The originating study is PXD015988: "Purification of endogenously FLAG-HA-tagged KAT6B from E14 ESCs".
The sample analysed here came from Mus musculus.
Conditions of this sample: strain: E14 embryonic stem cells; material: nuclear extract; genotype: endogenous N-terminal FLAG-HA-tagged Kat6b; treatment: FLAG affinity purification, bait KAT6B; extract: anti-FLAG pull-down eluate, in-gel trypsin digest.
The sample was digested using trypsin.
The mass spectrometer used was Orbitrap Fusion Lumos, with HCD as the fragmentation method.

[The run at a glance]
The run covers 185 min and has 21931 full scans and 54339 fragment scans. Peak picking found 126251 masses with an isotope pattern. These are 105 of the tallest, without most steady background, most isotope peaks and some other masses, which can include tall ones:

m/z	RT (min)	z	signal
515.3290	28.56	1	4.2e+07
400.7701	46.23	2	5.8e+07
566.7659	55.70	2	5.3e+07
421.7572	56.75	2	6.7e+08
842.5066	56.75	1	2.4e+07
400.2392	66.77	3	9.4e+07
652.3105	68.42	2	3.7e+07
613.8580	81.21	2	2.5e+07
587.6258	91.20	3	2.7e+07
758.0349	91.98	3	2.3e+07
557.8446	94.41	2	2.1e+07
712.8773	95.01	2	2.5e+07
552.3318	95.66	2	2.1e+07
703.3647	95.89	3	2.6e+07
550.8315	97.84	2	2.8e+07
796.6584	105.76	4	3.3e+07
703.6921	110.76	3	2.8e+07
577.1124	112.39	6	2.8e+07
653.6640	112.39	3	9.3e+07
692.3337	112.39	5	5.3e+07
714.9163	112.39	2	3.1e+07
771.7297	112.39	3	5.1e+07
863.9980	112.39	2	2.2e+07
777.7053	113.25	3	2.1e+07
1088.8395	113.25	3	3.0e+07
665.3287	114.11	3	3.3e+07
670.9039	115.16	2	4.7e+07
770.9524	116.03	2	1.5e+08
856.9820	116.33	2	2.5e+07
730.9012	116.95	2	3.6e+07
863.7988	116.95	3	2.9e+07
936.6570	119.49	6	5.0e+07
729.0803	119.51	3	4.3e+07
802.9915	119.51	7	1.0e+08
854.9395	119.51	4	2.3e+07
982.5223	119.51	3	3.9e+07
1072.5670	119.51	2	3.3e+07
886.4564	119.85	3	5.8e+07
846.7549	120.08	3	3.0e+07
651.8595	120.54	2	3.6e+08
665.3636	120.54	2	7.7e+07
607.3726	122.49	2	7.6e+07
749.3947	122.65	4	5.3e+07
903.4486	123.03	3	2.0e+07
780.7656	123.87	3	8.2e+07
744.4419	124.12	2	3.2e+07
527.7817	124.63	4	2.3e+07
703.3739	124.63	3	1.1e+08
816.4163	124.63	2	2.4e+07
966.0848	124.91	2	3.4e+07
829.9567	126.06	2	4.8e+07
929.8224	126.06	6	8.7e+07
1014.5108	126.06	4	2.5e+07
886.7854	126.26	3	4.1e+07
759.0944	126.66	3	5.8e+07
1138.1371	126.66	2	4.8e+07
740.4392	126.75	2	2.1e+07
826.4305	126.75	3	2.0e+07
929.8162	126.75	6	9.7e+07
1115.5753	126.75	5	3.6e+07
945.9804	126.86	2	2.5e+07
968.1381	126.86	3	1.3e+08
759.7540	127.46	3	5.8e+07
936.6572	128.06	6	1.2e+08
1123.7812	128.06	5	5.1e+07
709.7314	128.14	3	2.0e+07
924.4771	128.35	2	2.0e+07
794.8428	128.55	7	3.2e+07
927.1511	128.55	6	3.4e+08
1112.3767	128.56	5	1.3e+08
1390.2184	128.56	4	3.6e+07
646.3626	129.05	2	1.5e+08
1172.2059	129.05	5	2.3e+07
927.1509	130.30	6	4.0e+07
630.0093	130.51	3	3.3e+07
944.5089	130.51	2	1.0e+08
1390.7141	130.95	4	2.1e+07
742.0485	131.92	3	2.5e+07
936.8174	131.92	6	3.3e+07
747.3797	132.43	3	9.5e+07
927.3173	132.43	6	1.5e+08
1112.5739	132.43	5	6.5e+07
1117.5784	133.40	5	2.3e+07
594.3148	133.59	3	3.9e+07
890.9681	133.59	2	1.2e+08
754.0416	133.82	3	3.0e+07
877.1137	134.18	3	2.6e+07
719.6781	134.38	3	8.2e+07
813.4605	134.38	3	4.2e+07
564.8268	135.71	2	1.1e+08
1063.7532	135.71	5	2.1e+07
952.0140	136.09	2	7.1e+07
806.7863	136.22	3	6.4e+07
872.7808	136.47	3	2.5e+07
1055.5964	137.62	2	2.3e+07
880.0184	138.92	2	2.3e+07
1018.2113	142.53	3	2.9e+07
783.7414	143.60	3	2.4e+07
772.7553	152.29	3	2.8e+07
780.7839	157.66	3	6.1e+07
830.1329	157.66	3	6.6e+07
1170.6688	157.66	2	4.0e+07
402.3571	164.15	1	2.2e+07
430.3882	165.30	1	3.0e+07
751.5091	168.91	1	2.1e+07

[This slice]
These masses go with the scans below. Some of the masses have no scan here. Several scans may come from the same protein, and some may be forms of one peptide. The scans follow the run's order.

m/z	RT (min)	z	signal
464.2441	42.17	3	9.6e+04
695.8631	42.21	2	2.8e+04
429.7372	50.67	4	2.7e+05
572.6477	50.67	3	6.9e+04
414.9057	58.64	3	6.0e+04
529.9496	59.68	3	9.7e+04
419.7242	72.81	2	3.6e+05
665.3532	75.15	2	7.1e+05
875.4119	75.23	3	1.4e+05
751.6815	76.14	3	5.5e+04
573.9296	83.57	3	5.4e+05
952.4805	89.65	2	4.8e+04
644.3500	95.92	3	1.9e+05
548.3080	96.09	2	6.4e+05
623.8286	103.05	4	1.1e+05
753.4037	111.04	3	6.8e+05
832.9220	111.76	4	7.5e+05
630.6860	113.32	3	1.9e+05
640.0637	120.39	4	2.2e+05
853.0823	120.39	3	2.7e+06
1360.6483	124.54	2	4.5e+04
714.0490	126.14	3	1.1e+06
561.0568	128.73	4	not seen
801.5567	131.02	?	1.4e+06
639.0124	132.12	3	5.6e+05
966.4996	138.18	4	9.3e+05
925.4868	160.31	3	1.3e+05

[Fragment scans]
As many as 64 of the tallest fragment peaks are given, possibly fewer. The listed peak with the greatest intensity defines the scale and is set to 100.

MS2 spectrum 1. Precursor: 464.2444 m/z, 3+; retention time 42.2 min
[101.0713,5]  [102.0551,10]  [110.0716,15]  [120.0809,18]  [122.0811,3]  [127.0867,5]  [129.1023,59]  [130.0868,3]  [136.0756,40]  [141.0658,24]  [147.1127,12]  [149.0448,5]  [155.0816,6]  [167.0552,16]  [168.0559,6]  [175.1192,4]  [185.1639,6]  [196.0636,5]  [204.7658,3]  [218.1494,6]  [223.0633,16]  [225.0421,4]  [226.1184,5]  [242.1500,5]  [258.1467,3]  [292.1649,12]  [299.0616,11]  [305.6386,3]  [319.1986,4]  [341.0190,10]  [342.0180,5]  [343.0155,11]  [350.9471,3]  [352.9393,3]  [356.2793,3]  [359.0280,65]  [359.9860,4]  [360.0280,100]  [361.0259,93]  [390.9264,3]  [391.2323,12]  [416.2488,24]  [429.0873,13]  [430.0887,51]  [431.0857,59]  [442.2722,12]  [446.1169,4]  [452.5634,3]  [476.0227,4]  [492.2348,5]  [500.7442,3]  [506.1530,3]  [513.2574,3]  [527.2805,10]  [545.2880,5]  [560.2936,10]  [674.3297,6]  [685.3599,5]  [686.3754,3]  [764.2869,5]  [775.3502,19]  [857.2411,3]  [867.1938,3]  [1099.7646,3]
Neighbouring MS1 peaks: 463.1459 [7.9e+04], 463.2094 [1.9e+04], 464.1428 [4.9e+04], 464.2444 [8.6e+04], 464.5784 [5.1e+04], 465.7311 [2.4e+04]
Fragment matches:
147.1127 y1 +K
218.1494 y2 +A
319.1986 y3 +T
416.2488 y4 +P
545.2880 y5 +E
674.3297 y6 +E
500.7442 y9(2+) +PQT
292.1649 b2 +YK
391.2323 b3 +V
129.1023 y1-H2O
130.0868 y1-NH3
527.2805 y5-H2O
492.2348 y9-NH3(2+)
101.0713 imm(Q)
102.0551 imm(E)
136.0756 imm(Y)
Best candidate: YKVPQTEEPTAK
Confidence: 0.99
Protein: LINE-1 type transposase domain-containing protein 1 (L1td1, Q587J6)

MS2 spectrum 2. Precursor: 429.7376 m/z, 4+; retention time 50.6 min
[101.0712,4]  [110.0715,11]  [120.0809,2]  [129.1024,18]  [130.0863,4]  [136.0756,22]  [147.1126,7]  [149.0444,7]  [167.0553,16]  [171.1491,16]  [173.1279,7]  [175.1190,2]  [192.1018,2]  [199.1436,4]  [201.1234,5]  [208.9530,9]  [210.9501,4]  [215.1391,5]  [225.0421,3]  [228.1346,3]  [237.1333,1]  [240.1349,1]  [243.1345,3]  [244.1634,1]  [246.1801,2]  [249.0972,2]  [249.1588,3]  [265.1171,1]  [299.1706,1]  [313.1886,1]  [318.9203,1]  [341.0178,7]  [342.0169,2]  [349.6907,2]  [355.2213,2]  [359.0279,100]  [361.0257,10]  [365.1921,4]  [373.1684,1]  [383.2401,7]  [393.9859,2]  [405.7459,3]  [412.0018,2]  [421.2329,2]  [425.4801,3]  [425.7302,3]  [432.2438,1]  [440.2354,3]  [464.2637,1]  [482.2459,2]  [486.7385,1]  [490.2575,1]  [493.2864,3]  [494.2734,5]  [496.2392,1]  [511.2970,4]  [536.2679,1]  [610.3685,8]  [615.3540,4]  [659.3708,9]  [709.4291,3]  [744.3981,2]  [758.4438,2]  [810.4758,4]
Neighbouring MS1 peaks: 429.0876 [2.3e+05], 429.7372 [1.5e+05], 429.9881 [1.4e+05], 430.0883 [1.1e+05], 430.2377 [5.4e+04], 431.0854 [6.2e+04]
Fragment matches:
147.1126 y1 +K
246.1801 y2 +V
383.2401 y3 +H
511.2970 y4 +Q
610.3685 y5 +V
709.4291 y6 +V
355.2213 y6(2+)
810.4758 y7 +T
405.7459 y7(2+)
373.1684 b3 +KED
129.1024 y1-H2O
130.0863 y1-NH3
493.2864 y4-H2O
494.2734 y4-NH3
240.1349 b2-H2O
425.4801 precursor-NH3(4+)
365.1921 int. VQH
464.2637 int. VVQH
101.0712 imm(Q)
110.0715 imm(H)
136.0756 imm(Y)
425.7302 precursor-NH3(4+) iso1
Best candidate: KEDKELYTVVQHVK
Confidence: 0.99
Protein: Wings apart-like protein homolog (Wapl, Q65Z40)

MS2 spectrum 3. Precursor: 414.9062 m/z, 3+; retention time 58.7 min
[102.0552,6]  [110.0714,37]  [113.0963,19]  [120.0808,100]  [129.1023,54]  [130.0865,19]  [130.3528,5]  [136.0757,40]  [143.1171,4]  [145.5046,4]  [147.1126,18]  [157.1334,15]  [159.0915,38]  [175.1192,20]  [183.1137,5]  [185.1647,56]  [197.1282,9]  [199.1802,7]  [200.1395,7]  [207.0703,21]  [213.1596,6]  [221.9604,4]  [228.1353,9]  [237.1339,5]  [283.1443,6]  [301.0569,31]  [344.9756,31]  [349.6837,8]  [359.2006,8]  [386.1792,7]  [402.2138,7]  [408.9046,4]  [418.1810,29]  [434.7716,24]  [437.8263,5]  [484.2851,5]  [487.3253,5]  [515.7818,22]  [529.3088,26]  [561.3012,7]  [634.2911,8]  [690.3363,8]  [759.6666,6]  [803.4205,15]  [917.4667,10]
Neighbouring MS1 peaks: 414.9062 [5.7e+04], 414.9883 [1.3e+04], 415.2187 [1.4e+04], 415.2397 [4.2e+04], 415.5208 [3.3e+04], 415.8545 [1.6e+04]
Fragment matches:
147.1126 y1 +K
561.3012 y4 +ERE
690.3363 y5 +E
803.4205 y6 +L
402.2138 y6(2+)
917.4667 y7 +N
515.7818 y8(2+) +I
213.1596 b2 +LV
484.2851 b8(2+)
129.1023 y1-H2O
130.0865 y1-NH3
185.1647 a2
408.9046 precursor-H2O(3+)
102.0552 imm(E)
Best candidate: LVINLEEREK
Confidence: 0.99
Protein: Polycomb group RING finger protein 6 (Pcgf6, Q99NA9)

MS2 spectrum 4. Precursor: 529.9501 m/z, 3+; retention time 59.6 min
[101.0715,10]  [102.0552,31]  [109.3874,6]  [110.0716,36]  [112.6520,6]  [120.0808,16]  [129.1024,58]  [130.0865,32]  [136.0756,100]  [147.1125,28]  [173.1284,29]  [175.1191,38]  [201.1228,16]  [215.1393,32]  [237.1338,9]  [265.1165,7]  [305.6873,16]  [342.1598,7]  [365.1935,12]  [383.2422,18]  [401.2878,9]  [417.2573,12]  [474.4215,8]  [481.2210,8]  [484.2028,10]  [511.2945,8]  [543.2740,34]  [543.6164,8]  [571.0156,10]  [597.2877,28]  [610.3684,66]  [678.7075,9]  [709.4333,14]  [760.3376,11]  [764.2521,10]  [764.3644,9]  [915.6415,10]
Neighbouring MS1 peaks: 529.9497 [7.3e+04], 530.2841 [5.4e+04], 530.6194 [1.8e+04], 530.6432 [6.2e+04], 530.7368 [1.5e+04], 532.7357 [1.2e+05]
Relative to scan 2, the neutral mass is about 128.09 Da lighter. The peaks in common include that scan's y1, y3, y4, y5 and y6.
Fragment matches:
147.1125 y1 +K
383.2422 y3 +HV
511.2945 y4 +Q
610.3684 y5 +V
305.6873 y5(2+)
709.4333 y6 +V
129.1024 y1-H2O
130.0865 y1-NH3
484.2028 b4-H2O
597.2877 b5-H2O
760.3376 b6-H2O
481.2210 b8-NH3(2+)
102.0552 a1
173.1284 int. TV-CO
201.1228 int. TV
237.1338 int. HV
265.1165 int. YT
365.1935 int. VQH
101.0715 imm(Q)
110.0716 imm(H)
136.0756 imm(Y)
Best candidate: EDKELYTVVQHVK
Confidence: 0.90
Protein: Wings apart-like protein homolog (Wapl, Q65Z40)

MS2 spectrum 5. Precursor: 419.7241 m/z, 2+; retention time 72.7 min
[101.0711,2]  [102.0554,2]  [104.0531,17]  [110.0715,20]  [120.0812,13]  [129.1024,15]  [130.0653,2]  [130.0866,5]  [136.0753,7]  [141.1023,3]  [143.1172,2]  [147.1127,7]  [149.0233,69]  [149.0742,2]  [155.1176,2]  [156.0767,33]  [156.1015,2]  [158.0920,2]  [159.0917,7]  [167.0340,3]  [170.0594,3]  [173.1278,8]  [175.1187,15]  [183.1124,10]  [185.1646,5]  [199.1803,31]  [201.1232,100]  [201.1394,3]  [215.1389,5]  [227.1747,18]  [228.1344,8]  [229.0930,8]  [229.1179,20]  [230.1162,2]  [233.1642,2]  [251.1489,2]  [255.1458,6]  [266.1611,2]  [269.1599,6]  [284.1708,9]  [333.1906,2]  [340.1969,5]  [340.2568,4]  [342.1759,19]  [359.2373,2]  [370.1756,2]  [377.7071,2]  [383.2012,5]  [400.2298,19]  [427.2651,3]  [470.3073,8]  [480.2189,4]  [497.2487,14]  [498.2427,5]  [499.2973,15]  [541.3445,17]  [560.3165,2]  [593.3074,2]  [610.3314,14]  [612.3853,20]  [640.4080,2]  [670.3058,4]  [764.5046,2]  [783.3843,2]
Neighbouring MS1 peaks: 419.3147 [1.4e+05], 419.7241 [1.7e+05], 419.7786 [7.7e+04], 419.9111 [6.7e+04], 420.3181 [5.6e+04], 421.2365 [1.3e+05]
Fragment matches:
156.0767 y1 +H
269.1599 y2 +I
383.2012 y3 +N
497.2487 y4 +N
610.3314 y5 +L
229.1179 b2 +DL
251.1489 y2-H2O
480.2189 y4-NH3
593.3074 y5-NH3
201.1232 a2
342.1759 int. LNN
110.0715 imm(H)
Best candidate: DLLNNIH
Confidence: 0.99
Protein: LINE-1 type transposase domain-containing protein 1 (L1td1, Q587J6)

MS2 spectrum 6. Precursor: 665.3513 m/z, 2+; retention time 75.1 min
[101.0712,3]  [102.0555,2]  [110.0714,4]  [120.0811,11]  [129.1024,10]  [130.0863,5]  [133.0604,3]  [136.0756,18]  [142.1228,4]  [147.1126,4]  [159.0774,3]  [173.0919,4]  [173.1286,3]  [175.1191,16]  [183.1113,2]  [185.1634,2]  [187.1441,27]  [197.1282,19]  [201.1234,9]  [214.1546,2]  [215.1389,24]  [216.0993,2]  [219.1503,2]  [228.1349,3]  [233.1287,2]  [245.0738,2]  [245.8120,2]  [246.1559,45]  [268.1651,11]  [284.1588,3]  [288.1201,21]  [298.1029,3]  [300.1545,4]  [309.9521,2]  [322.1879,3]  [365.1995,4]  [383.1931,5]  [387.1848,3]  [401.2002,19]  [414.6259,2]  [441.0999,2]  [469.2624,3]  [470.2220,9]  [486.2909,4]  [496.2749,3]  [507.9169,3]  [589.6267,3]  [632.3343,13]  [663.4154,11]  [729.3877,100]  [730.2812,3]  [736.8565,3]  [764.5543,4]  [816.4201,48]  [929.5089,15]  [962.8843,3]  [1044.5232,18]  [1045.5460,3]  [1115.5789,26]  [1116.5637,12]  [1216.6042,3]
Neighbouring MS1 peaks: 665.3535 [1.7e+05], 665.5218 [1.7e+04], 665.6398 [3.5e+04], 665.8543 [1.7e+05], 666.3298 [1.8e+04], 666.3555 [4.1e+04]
Fragment matches:
175.1191 y1 +R
246.1559 y2 +A
632.3343 y6
729.3877 y7 +P
365.1995 y7(2+)
816.4201 y8 +S
929.5089 y9 +L
1044.5232 y10 +D
1115.5789 y11 +A
1216.6042 y12 +T
215.1389 b2 +LT
401.2002 b4 +AD
197.1282 b2-H2O
268.1651 b3-H2O
383.1931 b4-H2O
496.2749 b5-H2O
187.1441 a2
159.0774 int. GT
173.0919 int. TA
173.1286 int. LS-CO
183.1113 int. LS-H2O
201.1234 int. LS
288.1201 int. TAD
300.1545 int. ADL
387.1848 int. ADLS
Best candidate: LTADLSPGTIDAR
Confidence: 0.99
Protein: LINE-1 type transposase domain-containing protein 1 (L1td1, Q587J6)

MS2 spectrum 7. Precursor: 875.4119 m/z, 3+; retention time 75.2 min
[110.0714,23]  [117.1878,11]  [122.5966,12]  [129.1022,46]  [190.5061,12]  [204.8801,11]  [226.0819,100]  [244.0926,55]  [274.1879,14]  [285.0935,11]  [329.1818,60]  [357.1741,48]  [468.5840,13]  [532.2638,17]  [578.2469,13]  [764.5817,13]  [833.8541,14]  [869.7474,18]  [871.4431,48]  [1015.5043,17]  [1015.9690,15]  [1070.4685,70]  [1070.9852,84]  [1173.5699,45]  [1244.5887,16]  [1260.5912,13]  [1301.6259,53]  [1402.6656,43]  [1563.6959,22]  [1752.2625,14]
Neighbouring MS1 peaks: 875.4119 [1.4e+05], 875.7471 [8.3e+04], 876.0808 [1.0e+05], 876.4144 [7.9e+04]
Fragment matches:
274.1879 y2 +VR
532.2638 y4 +EE
871.4431 y7 +PLE
1015.5043 y9 +GS
1173.5699 y11 +GT
1244.5887 y12 +A
1301.6259 y13 +G
1402.6656 y14 +T
1070.4685 y20(2+)
244.0926 b2 +(+42.01)-SN
357.1741 b3 +L
226.0819 b2-H2O
329.1818 a3
869.7474 precursor-NH3(3+)
110.0714 imm(H)
Best candidate: (+42.01)-SNLKPDVEHC(+57.02)TGAGTGSPLEEEVR
Confidence: 0.90
Protein: RNA-binding protein with multiple splicing 2 (Rbpms2, Q8VC52)

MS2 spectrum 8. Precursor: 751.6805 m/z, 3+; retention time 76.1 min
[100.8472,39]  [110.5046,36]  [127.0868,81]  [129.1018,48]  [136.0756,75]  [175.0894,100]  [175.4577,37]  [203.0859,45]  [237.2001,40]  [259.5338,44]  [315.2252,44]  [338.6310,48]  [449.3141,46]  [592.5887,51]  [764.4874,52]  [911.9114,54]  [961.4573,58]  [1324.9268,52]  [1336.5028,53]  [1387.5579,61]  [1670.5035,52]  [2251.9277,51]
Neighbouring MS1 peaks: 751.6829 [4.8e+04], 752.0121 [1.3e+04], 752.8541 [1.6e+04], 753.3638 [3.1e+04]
Fragment matches:
911.9114 y16(2+)
961.4573 y17(2+) +V
203.0859 b2 +AM
129.1018 y1-H2O
175.0894 a2
136.0756 imm(Y)
Best candidate: AMEVDERPTEQYSDIGGLDK
Confidence: 0.35

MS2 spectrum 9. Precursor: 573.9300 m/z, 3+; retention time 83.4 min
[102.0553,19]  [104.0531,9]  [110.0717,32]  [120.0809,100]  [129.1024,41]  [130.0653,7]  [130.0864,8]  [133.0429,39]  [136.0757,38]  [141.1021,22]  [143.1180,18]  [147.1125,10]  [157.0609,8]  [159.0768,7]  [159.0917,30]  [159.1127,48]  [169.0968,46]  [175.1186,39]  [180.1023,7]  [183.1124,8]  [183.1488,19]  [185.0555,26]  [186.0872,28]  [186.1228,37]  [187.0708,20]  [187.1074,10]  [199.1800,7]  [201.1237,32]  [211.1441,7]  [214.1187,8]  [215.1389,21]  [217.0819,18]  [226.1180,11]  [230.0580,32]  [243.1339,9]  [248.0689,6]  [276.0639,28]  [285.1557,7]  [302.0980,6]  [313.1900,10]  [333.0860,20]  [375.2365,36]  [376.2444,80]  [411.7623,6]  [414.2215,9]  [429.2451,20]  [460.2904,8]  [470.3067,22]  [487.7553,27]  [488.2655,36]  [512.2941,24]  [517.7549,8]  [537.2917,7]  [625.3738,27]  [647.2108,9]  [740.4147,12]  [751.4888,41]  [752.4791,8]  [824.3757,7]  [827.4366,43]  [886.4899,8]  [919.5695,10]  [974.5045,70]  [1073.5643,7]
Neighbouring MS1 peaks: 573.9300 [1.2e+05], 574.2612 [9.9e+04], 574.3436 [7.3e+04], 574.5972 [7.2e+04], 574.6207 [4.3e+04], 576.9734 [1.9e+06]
Fragment matches:
175.1186 y1 +R
375.2365 y3 +SL
512.2941 y4 +H
625.3738 y5 +L
313.1900 y5(2+)
740.4147 y6 +D
827.4366 y7 +S
414.2215 y7(2+)
974.5045 y8 +F
487.7553 y8(2+)
1073.5643 y9 +V
537.2917 y9(2+)
276.0639 b2 +C(+57.02)D
333.0860 b3 +G
647.2108 b6 +EAN
133.0429 a1
248.0689 a2
285.1557 int. ANV
302.0980 int. DGE
102.0553 imm(E)
110.0717 imm(H)
120.0809 imm(F)
Best candidate: C(+57.02)DGEANVFSDLHSLR
Confidence: 0.99
Protein: LINE-1 type transposase domain-containing protein 1 (L1td1, Q587J6)

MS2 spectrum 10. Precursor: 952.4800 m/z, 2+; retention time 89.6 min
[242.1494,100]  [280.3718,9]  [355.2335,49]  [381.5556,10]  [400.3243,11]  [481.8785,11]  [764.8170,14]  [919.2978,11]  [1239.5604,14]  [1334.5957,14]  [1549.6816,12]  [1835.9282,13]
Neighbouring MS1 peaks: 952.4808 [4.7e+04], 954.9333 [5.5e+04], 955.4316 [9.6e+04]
Fragment matches:
1334.5957 y11
242.1494 b2 +IQ
355.2335 b3 +I
Best candidate: IQILTSEVEEEEQEVK isolated at M+1
Confidence: 0.60
Protein: Centromere protein Q (Cenpq, Q9CPQ5), if the peptide is right

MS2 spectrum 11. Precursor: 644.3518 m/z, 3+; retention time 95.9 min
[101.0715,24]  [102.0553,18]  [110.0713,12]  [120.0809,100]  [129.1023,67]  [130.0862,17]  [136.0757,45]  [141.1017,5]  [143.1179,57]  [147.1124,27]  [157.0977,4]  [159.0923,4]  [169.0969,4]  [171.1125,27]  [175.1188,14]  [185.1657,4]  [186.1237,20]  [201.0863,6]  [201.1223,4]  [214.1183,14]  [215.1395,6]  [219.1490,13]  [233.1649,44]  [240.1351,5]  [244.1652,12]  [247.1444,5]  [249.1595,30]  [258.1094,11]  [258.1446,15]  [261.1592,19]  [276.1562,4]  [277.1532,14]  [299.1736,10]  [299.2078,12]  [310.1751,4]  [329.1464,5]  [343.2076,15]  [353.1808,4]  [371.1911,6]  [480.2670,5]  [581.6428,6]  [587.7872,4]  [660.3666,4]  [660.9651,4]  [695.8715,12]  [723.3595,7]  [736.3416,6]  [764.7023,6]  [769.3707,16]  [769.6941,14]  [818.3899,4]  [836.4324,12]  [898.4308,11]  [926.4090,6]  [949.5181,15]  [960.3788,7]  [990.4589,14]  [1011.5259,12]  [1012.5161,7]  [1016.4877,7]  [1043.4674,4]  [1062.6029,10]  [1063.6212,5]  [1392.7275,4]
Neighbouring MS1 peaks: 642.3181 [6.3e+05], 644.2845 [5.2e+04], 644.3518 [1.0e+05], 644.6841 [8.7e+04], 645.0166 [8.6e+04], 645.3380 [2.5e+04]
Fragment matches:
175.1188 y1 +R
343.2076 y3 +PA
480.2670 y4 +H
723.3595 y6 +EN
836.4324 y7 +L
949.5181 y8 +L
1062.6029 y9 +L
695.8715 y12(2+) +AEQ
171.1125 b2 +AV
299.1736 b3 +Q
143.1179 a2
329.1464 int. AEQ
353.1808 int. QEI-H2O
371.1911 int. QEI
101.0715 imm(Q)
102.0553 imm(E)
110.0713 imm(H)
Best candidate: AVQEIAEQLLLENHPAR
Confidence: 0.99
Protein: Dystonin (Dst, Q91ZU6)

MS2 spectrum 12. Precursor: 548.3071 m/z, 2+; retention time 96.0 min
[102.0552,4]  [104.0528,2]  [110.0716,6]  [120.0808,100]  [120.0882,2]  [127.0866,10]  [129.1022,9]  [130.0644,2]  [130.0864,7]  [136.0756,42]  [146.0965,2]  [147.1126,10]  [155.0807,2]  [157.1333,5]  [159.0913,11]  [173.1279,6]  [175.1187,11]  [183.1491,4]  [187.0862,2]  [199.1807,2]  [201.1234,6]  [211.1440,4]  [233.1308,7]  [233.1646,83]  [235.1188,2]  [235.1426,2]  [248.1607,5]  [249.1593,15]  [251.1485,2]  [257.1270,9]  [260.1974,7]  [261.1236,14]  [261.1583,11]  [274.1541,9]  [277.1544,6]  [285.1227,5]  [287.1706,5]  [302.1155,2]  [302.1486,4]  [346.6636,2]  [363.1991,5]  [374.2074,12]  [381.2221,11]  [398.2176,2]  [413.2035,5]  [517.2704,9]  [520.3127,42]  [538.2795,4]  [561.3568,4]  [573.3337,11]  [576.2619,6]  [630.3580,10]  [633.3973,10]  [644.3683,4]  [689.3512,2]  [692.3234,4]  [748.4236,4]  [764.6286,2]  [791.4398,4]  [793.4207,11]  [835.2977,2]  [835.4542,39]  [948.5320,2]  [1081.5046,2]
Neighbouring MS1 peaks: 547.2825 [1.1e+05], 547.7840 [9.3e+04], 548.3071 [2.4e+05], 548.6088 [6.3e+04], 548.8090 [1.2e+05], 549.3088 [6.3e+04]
Fragment matches:
147.1126 y1 +K
260.1974 y2 +L
520.3127 y4 +PY
633.3973 y5 +I
748.4236 y6 +D
835.4542 y7 +S
948.5320 y8 +I
261.1583 b2 +FI
129.1022 y1-H2O
130.0864 y1-NH3
233.1646 a2
173.1279 int. IS-CO
183.1491 int. IP-CO
201.1234 int. IS
211.1440 int. IP
249.1593 int. YL-CO
261.1236 int. PY
277.1544 int. YL
374.2074 int. IPY
413.2035 int. SDIP
120.0808 imm(F)
136.0756 imm(Y)
Best candidate: FISDIPYLK
Confidence: 0.99
Protein: LINE-1 type transposase domain-containing protein 1 (L1td1, Q587J6)

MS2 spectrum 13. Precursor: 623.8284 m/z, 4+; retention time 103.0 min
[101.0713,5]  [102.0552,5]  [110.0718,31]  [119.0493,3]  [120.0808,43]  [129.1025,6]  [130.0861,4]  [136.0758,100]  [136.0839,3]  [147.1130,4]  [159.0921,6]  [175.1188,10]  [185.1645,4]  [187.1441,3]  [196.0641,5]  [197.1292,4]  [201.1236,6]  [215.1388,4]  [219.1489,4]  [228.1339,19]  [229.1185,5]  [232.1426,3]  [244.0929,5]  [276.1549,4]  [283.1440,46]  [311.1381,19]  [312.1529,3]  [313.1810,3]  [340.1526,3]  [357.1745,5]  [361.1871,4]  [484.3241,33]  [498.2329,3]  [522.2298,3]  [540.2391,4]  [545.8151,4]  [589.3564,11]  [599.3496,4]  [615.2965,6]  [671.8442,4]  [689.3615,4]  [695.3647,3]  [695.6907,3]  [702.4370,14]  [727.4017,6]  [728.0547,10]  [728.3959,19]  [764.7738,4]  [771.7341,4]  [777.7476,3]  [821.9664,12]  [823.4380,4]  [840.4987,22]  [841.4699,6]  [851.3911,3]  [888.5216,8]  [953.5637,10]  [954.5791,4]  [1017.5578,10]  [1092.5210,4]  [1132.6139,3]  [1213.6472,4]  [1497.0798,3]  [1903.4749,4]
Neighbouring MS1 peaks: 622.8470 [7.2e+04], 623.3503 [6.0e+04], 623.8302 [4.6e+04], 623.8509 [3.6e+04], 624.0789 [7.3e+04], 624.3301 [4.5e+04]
Fragment matches:
175.1188 y1 +R
484.3241 y4 +PVI
599.3496 y5 +D
727.4017 y6 +Q
840.4987 y7 +L
953.5637 y8 +L
545.8151 y9(2+) +H
821.9664 y14(2+)
728.0547 y19(3+)
311.1381 b2 +YF
283.1440 a2
197.1292 int. PV
201.1236 int. VE-CO
229.1185 int. VE
244.0929 int. QD
312.1529 int. PDV
357.1745 int. LQD
101.0713 imm(Q)
102.0552 imm(E)
110.0718 imm(H)
120.0808 imm(F)
136.0758 imm(Y)
728.3959 y19(3+) iso1
Best candidate: YFVESSHPDVIQHLLQDPVIR
Confidence: 0.90
Protein: General transcription and DNA repair factor IIH helicase/translocase subunit XPB (Ercc3, P49135)

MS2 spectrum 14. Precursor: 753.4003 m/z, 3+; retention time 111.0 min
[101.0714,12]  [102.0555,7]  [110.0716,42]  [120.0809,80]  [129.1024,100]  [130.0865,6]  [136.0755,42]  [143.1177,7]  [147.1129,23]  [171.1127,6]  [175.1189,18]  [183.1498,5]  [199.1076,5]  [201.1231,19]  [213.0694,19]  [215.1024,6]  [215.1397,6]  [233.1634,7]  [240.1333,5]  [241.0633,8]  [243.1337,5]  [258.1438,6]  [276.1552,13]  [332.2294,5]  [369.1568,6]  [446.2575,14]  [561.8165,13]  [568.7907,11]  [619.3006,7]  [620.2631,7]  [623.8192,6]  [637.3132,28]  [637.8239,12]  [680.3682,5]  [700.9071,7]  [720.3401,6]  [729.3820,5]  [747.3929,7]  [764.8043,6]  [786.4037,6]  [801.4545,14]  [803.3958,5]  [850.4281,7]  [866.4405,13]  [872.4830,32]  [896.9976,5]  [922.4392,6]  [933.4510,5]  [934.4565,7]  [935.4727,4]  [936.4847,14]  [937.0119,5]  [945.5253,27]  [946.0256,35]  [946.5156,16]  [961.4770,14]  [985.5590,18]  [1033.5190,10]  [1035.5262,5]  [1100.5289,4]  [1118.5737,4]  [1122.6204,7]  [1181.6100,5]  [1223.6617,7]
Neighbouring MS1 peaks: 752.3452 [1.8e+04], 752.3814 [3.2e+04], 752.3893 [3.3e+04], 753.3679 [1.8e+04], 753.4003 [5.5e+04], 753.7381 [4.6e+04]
Fragment matches:
147.1129 y1 +K
276.1552 y2 +E
446.2575 y4 +GL
801.4545 y7 +NQL
872.4830 y8 +A
985.5590 y9 +I
1122.6204 y10 +H
561.8165 y10(2+)
1223.6617 y11 +T
896.9976 y16(2+)
945.5253 y17(2+) +P
241.0633 b2 +C(+39.99)P
369.1568 b3 +K
922.4392 b8
1035.5262 b9 +I
568.7907 b10(2+) +T
637.3132 b11(2+) +H
729.3820 b13(2+) +IA
786.4037 b14(2+) +N
850.4281 b15(2+) +Q
935.4727 b17(2+) +LG
129.1024 y1-H2O
130.0865 y1-NH3
258.1438 y2-H2O
937.0119 y17-NH3(2+)
1118.5737 b10-H2O
213.0694 a2
747.3929 precursor-H2O(3+)
101.0714 imm(Q)
102.0555 imm(E)
110.0716 imm(H)
946.0256 y17(2+) iso1
Best candidate: C(+39.99)PKPSLQQITHIANQLGLEK
Confidence: 0.75
Protein: POU domain, class 5, transcription factor 1 (Pou5f1, P20263), if the peptide is right

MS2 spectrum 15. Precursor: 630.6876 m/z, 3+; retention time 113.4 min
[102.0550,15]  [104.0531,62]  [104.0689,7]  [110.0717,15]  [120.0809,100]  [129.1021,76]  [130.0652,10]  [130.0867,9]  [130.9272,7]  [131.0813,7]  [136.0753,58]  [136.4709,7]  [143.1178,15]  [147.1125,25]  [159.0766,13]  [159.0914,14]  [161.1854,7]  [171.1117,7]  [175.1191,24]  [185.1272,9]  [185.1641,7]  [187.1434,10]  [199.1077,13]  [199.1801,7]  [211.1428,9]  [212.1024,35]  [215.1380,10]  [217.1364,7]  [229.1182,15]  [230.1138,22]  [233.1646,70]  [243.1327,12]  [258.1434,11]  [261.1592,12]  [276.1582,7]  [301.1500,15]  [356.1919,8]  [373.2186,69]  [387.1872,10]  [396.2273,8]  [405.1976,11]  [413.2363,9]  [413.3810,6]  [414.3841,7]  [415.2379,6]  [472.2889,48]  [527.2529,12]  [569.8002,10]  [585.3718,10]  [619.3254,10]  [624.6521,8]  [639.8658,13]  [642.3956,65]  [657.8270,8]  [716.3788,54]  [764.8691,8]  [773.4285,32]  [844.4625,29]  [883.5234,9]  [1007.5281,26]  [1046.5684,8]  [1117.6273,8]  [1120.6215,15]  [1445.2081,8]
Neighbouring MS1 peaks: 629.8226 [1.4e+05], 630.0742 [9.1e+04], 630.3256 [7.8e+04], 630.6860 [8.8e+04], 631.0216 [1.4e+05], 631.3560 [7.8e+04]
Fragment matches:
175.1191 y1 +R
373.2186 y3 +PT
472.2889 y4 +V
585.3718 y5 +L
642.3956 y6 +G
773.4285 y7 +M
844.4625 y8 +A
1007.5281 y9 +Y
1120.6215 y10 +L
159.0766 b2 +AS
230.1138 b3 +A
301.1500 b4 +A
883.5234 b9
1117.6273 b11 +YA
356.1919 y3-NH3
212.1024 b3-H2O
396.2273 b5-H2O
131.0813 a2
143.1178 int. GL-CO
171.1117 int. GL
185.1272 int. AL
199.1077 int. PT
229.1182 int. LD
413.2363 int. ALLD
104.0531 imm(M)
136.0753 imm(Y)
Best candidate: ASAALLDKLYAMGLVPTR
Confidence: 0.99
Protein: U3 small nucleolar ribonucleoprotein protein IMP3 (Imp3, Q921Y2)

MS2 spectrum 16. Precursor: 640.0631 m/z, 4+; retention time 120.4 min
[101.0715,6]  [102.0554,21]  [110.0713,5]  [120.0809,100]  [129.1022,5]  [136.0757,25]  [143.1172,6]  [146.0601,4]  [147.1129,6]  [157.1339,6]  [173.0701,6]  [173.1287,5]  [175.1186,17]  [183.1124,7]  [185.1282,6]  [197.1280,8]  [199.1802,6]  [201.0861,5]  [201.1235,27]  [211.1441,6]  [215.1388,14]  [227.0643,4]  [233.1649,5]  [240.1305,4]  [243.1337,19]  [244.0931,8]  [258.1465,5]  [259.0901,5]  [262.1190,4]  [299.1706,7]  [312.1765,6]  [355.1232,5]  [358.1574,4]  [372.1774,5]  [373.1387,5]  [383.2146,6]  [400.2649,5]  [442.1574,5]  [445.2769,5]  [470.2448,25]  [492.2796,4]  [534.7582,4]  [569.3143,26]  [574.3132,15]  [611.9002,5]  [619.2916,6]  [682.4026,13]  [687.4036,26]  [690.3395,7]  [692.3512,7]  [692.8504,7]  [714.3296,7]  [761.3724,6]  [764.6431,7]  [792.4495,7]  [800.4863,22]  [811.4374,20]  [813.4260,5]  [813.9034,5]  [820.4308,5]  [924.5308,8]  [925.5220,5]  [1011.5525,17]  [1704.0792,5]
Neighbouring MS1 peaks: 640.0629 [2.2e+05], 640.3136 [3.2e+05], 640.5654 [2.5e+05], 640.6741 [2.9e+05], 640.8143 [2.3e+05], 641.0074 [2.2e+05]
Fragment matches:
175.1186 y1 +R
312.1765 y2 +H
383.2146 y3 +A
470.2448 y4 +S
569.3143 y5 +V
682.4026 y6 +I
811.4374 y7 +E
924.5308 y8 +L
1011.5525 y9 +S
692.3512 y12(2+) +EDQ
813.4260 y14(2+) +EL
714.3296 b6
102.0554 a1
201.1235 a2
201.0861 int. AE
215.1388 int. IE-CO
243.1337 int. IE
244.0931 int. EN
258.1465 int. VSA
259.0901 int. EE
262.1190 int. NF
358.1574 int. LED
372.1774 int. IEE
101.0715 imm(Q)
110.0713 imm(H)
120.0809 imm(F)
692.8504 y12(2+) iso1
Best candidate: EVIEENFAELEDQSLEIVSAHR
Confidence: 0.98
Protein: LINE-1 type transposase domain-containing protein 1 (L1td1, Q587J6)

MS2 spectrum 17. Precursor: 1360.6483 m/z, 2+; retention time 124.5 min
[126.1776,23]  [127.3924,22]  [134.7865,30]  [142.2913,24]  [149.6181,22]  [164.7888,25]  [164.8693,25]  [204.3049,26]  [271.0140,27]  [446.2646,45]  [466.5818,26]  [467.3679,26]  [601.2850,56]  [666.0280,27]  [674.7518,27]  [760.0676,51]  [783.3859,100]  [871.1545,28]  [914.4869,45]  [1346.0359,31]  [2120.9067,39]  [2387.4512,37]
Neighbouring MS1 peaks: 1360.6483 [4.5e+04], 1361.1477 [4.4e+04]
Fragment matches: -
Best candidate: unknown

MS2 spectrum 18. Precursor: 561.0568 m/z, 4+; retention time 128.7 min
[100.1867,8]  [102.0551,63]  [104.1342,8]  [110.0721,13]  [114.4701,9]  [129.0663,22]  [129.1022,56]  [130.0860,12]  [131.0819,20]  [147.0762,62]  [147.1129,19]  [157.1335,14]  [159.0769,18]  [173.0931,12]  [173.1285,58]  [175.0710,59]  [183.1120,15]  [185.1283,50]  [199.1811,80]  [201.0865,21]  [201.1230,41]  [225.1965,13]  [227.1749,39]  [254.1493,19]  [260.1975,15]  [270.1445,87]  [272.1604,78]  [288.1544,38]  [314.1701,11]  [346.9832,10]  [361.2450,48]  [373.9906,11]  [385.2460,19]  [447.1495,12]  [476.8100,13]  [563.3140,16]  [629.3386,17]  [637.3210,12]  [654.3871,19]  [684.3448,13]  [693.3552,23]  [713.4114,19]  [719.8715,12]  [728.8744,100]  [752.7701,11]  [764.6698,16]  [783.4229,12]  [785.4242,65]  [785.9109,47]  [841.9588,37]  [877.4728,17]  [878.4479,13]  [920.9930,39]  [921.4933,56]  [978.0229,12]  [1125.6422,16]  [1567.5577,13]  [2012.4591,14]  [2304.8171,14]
Fragment matches:
147.1129 y1 +K
260.1975 y2 +L
361.2450 y3 +T
654.3871 y6 +GHV
783.4229 y7 +E
1125.6422 y10 +DKV
563.3140 y10(2+)
693.3552 y12(2+) +EM
728.8744 y13(2+) +A
785.4242 y14(2+) +L
841.9588 y15(2+) +L
877.4728 y16(2+) +A
920.9930 y17(2+) +S
175.0710 b2 +SS
288.1544 b3 +L
129.1022 y1-H2O
130.0860 y1-NH3
684.3448 y12-H2O(2+)
719.8715 y13-H2O(2+)
270.1445 b3-H2O
785.9109 b15-NH3(2+)
147.0762 a2
131.0819 int. SA-CO
157.1335 int. AL-CO
159.0769 int. SA
173.0931 int. AE-CO
173.1285 int. SL-CO
183.1120 int. SL-H2O
185.1283 int. AL
199.1811 int. LL-CO
201.0865 int. AE
201.1230 int. SL
227.1749 int. LL
254.1493 int. LSA-H2O
272.1604 int. LSA
314.1701 int. LAE
385.2460 int. LLSA
102.0551 imm(E)
110.0721 imm(H)
921.4933 y17(2+) iso1
Best candidate: SSLLSALLAEMDKVEGHVTLK
Confidence: 0.99
Protein: Multidrug resistance-associated protein 1 (Abcc1, O35379)

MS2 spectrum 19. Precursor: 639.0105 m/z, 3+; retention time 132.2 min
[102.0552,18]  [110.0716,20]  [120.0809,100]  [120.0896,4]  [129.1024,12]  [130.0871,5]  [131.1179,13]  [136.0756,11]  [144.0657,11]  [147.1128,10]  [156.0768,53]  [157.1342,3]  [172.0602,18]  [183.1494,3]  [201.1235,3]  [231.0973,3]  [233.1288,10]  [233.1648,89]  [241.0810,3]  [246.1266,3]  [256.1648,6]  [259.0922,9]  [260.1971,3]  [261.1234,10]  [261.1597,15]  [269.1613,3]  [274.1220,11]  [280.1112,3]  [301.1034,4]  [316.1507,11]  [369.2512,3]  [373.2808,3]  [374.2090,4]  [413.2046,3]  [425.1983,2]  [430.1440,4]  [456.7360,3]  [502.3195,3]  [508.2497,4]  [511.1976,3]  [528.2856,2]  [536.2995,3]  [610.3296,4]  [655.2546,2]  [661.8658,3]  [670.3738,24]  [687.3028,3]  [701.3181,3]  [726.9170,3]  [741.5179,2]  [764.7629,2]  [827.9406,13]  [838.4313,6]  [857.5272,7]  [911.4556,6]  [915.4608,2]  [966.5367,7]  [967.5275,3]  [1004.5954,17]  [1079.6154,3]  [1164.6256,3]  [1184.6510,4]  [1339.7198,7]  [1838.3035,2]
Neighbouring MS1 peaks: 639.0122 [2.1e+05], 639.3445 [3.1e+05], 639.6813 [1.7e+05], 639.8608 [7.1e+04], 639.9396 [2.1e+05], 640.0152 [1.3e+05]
Against scan 12, the neutral mass is about 819.41 Da heavier. The peaks in common include that scan's b2. Shifted by that mass: scan 12's y1 to 966.5367 (y8 here), y2 to 1079.6154 (y9 here), y4 to 1339.7198 (y11 here).
Fragment matches:
156.0768 y1 +H
269.1613 y2 +I
610.3296 y5 +LNN
838.4313 y7 +DL
966.5367 y8 +K
1079.6154 y9 +L
1339.7198 y11 +PY
670.3738 y11(2+)
726.9170 y12(2+) +I
827.9406 y14(2+) +SD
261.1597 b2 +FI
661.8658 y11-NH3(2+)
233.1648 a2
201.1235 int. IS
233.1288 int. PY-CO
261.1234 int. PY
316.1507 int. ISD
374.2090 int. IPY
413.2046 int. SDIP
110.0716 imm(H)
120.0809 imm(F)
136.0756 imm(Y)
Best candidate: FISDIPYLKDLLNNIH
Confidence: 0.90
Protein: LINE-1 type transposase domain-containing protein 1 (L1td1, Q587J6)
Probable second peptide in the scan: IC(+57.02)FELLELLK, charge 2, m/z 639.36; its peaks: y1 147.1128, y2 260.1971, b2 274.1220, y3 373.2808, y4 502.3195, y8 1004.5954, y9 1164.6256

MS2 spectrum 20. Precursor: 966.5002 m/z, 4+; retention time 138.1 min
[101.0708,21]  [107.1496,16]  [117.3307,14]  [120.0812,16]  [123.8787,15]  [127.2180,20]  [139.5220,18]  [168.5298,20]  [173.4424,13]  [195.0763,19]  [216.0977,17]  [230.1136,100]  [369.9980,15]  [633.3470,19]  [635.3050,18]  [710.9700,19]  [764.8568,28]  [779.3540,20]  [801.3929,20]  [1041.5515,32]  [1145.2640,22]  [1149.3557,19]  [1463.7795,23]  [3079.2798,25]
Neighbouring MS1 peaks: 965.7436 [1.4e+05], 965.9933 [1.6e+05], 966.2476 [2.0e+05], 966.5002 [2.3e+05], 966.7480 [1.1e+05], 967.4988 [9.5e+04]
Fragment matches: -
Best candidate: none found

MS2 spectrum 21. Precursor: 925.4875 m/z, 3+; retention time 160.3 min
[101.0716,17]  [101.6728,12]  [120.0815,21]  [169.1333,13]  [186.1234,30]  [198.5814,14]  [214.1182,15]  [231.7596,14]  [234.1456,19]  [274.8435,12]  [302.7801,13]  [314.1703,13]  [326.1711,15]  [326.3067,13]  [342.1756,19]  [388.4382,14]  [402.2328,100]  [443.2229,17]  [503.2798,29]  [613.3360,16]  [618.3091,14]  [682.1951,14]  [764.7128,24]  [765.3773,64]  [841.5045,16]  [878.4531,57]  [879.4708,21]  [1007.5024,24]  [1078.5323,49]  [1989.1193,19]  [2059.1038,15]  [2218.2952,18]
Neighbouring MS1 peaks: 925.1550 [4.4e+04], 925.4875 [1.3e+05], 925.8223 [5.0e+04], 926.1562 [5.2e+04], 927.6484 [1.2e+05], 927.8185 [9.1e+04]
Fragment matches:
234.1456 y2 +SK
402.2328 y4 +PA
503.2798 y5 +T
618.3091 y6 +D
765.3773 y7 +F
878.4531 y8 +I
1007.5024 y9 +E
1078.5323 y10 +A
214.1182 b2 +NV
342.1756 b3 +Q
443.2229 b4 +T
613.3360 b6 +GL
186.1234 a2
314.1703 int. LAE
101.0716 imm(Q)
120.0815 imm(F)
Best candidate: NVQTGLTESPVLLETLAEIFDTPASK isolated at M+1
Confidence: 0.90
Protein: Dystonin (Dst, Q91ZU6)

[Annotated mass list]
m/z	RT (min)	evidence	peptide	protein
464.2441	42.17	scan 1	YKVPQTEEPTAK	L1td1
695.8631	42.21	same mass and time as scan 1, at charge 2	YKVPQTEEPTAK	L1td1
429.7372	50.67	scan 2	KEDKELYTVVQHVK	Wapl
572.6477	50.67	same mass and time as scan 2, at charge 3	KEDKELYTVVQHVK	Wapl
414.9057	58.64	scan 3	LVINLEEREK	Pcgf6
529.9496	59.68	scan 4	EDKELYTVVQHVK	Wapl
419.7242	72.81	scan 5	DLLNNIH	L1td1
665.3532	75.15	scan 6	LTADLSPGTIDAR	L1td1
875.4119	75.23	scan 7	(+42.01)-SNLKPDVEHC(+57.02)TGAGTGSPLEEEVR	Rbpms2
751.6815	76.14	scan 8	AMEVDERPTEQYSDIGGLDK (only a guess)	-
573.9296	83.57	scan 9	C(+57.02)DGEANVFSDLHSLR	L1td1
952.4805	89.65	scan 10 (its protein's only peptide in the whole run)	IQILTSEVEEEEQEVK isolated at M+1 (uncertain)	Cenpq, if the peptide is right (rests on one peptide)
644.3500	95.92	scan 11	AVQEIAEQLLLENHPAR	Dst
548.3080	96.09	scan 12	FISDIPYLK	L1td1
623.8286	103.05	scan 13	YFVESSHPDVIQHLLQDPVIR	Ercc3
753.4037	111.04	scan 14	C(+39.99)PKPSLQQITHIANQLGLEK (uncertain)	Pou5f1, if the peptide is right
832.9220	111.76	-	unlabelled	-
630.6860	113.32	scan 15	ASAALLDKLYAMGLVPTR	Imp3
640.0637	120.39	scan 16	EVIEENFAELEDQSLEIVSAHR	L1td1
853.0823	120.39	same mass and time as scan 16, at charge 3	EVIEENFAELEDQSLEIVSAHR	L1td1
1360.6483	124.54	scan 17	unlabelled	-
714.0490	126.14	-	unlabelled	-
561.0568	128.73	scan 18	SSLLSALLAEMDKVEGHVTLK	Abcc1
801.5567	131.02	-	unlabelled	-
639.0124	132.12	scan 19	FISDIPYLKDLLNNIH	L1td1
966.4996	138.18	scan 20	unlabelled	-
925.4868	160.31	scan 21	NVQTGLTESPVLLETLAEIFDTPASK isolated at M+1	Dst

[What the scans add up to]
- Scans 1, 5, 6, 9, 12, 16 and 19: 7 peptides of LINE-1 type transposase domain-containing protein 1 (L1td1, Q587J6). These scans cover residues 246-260, 512-523, 642-663, 710-722 and 767-782 of its 782 residues.
- Scans 2 and 4: 2 peptides of Wings apart-like protein homolog (Wapl, Q65Z40). These scans cover residues 636-649 of its 1200 residues.
- Scans 11 and 21: 2 peptides of Dystonin (Dst, Q91ZU6). These scans cover residues 757-773 and 2854-2879 of its 7393 residues.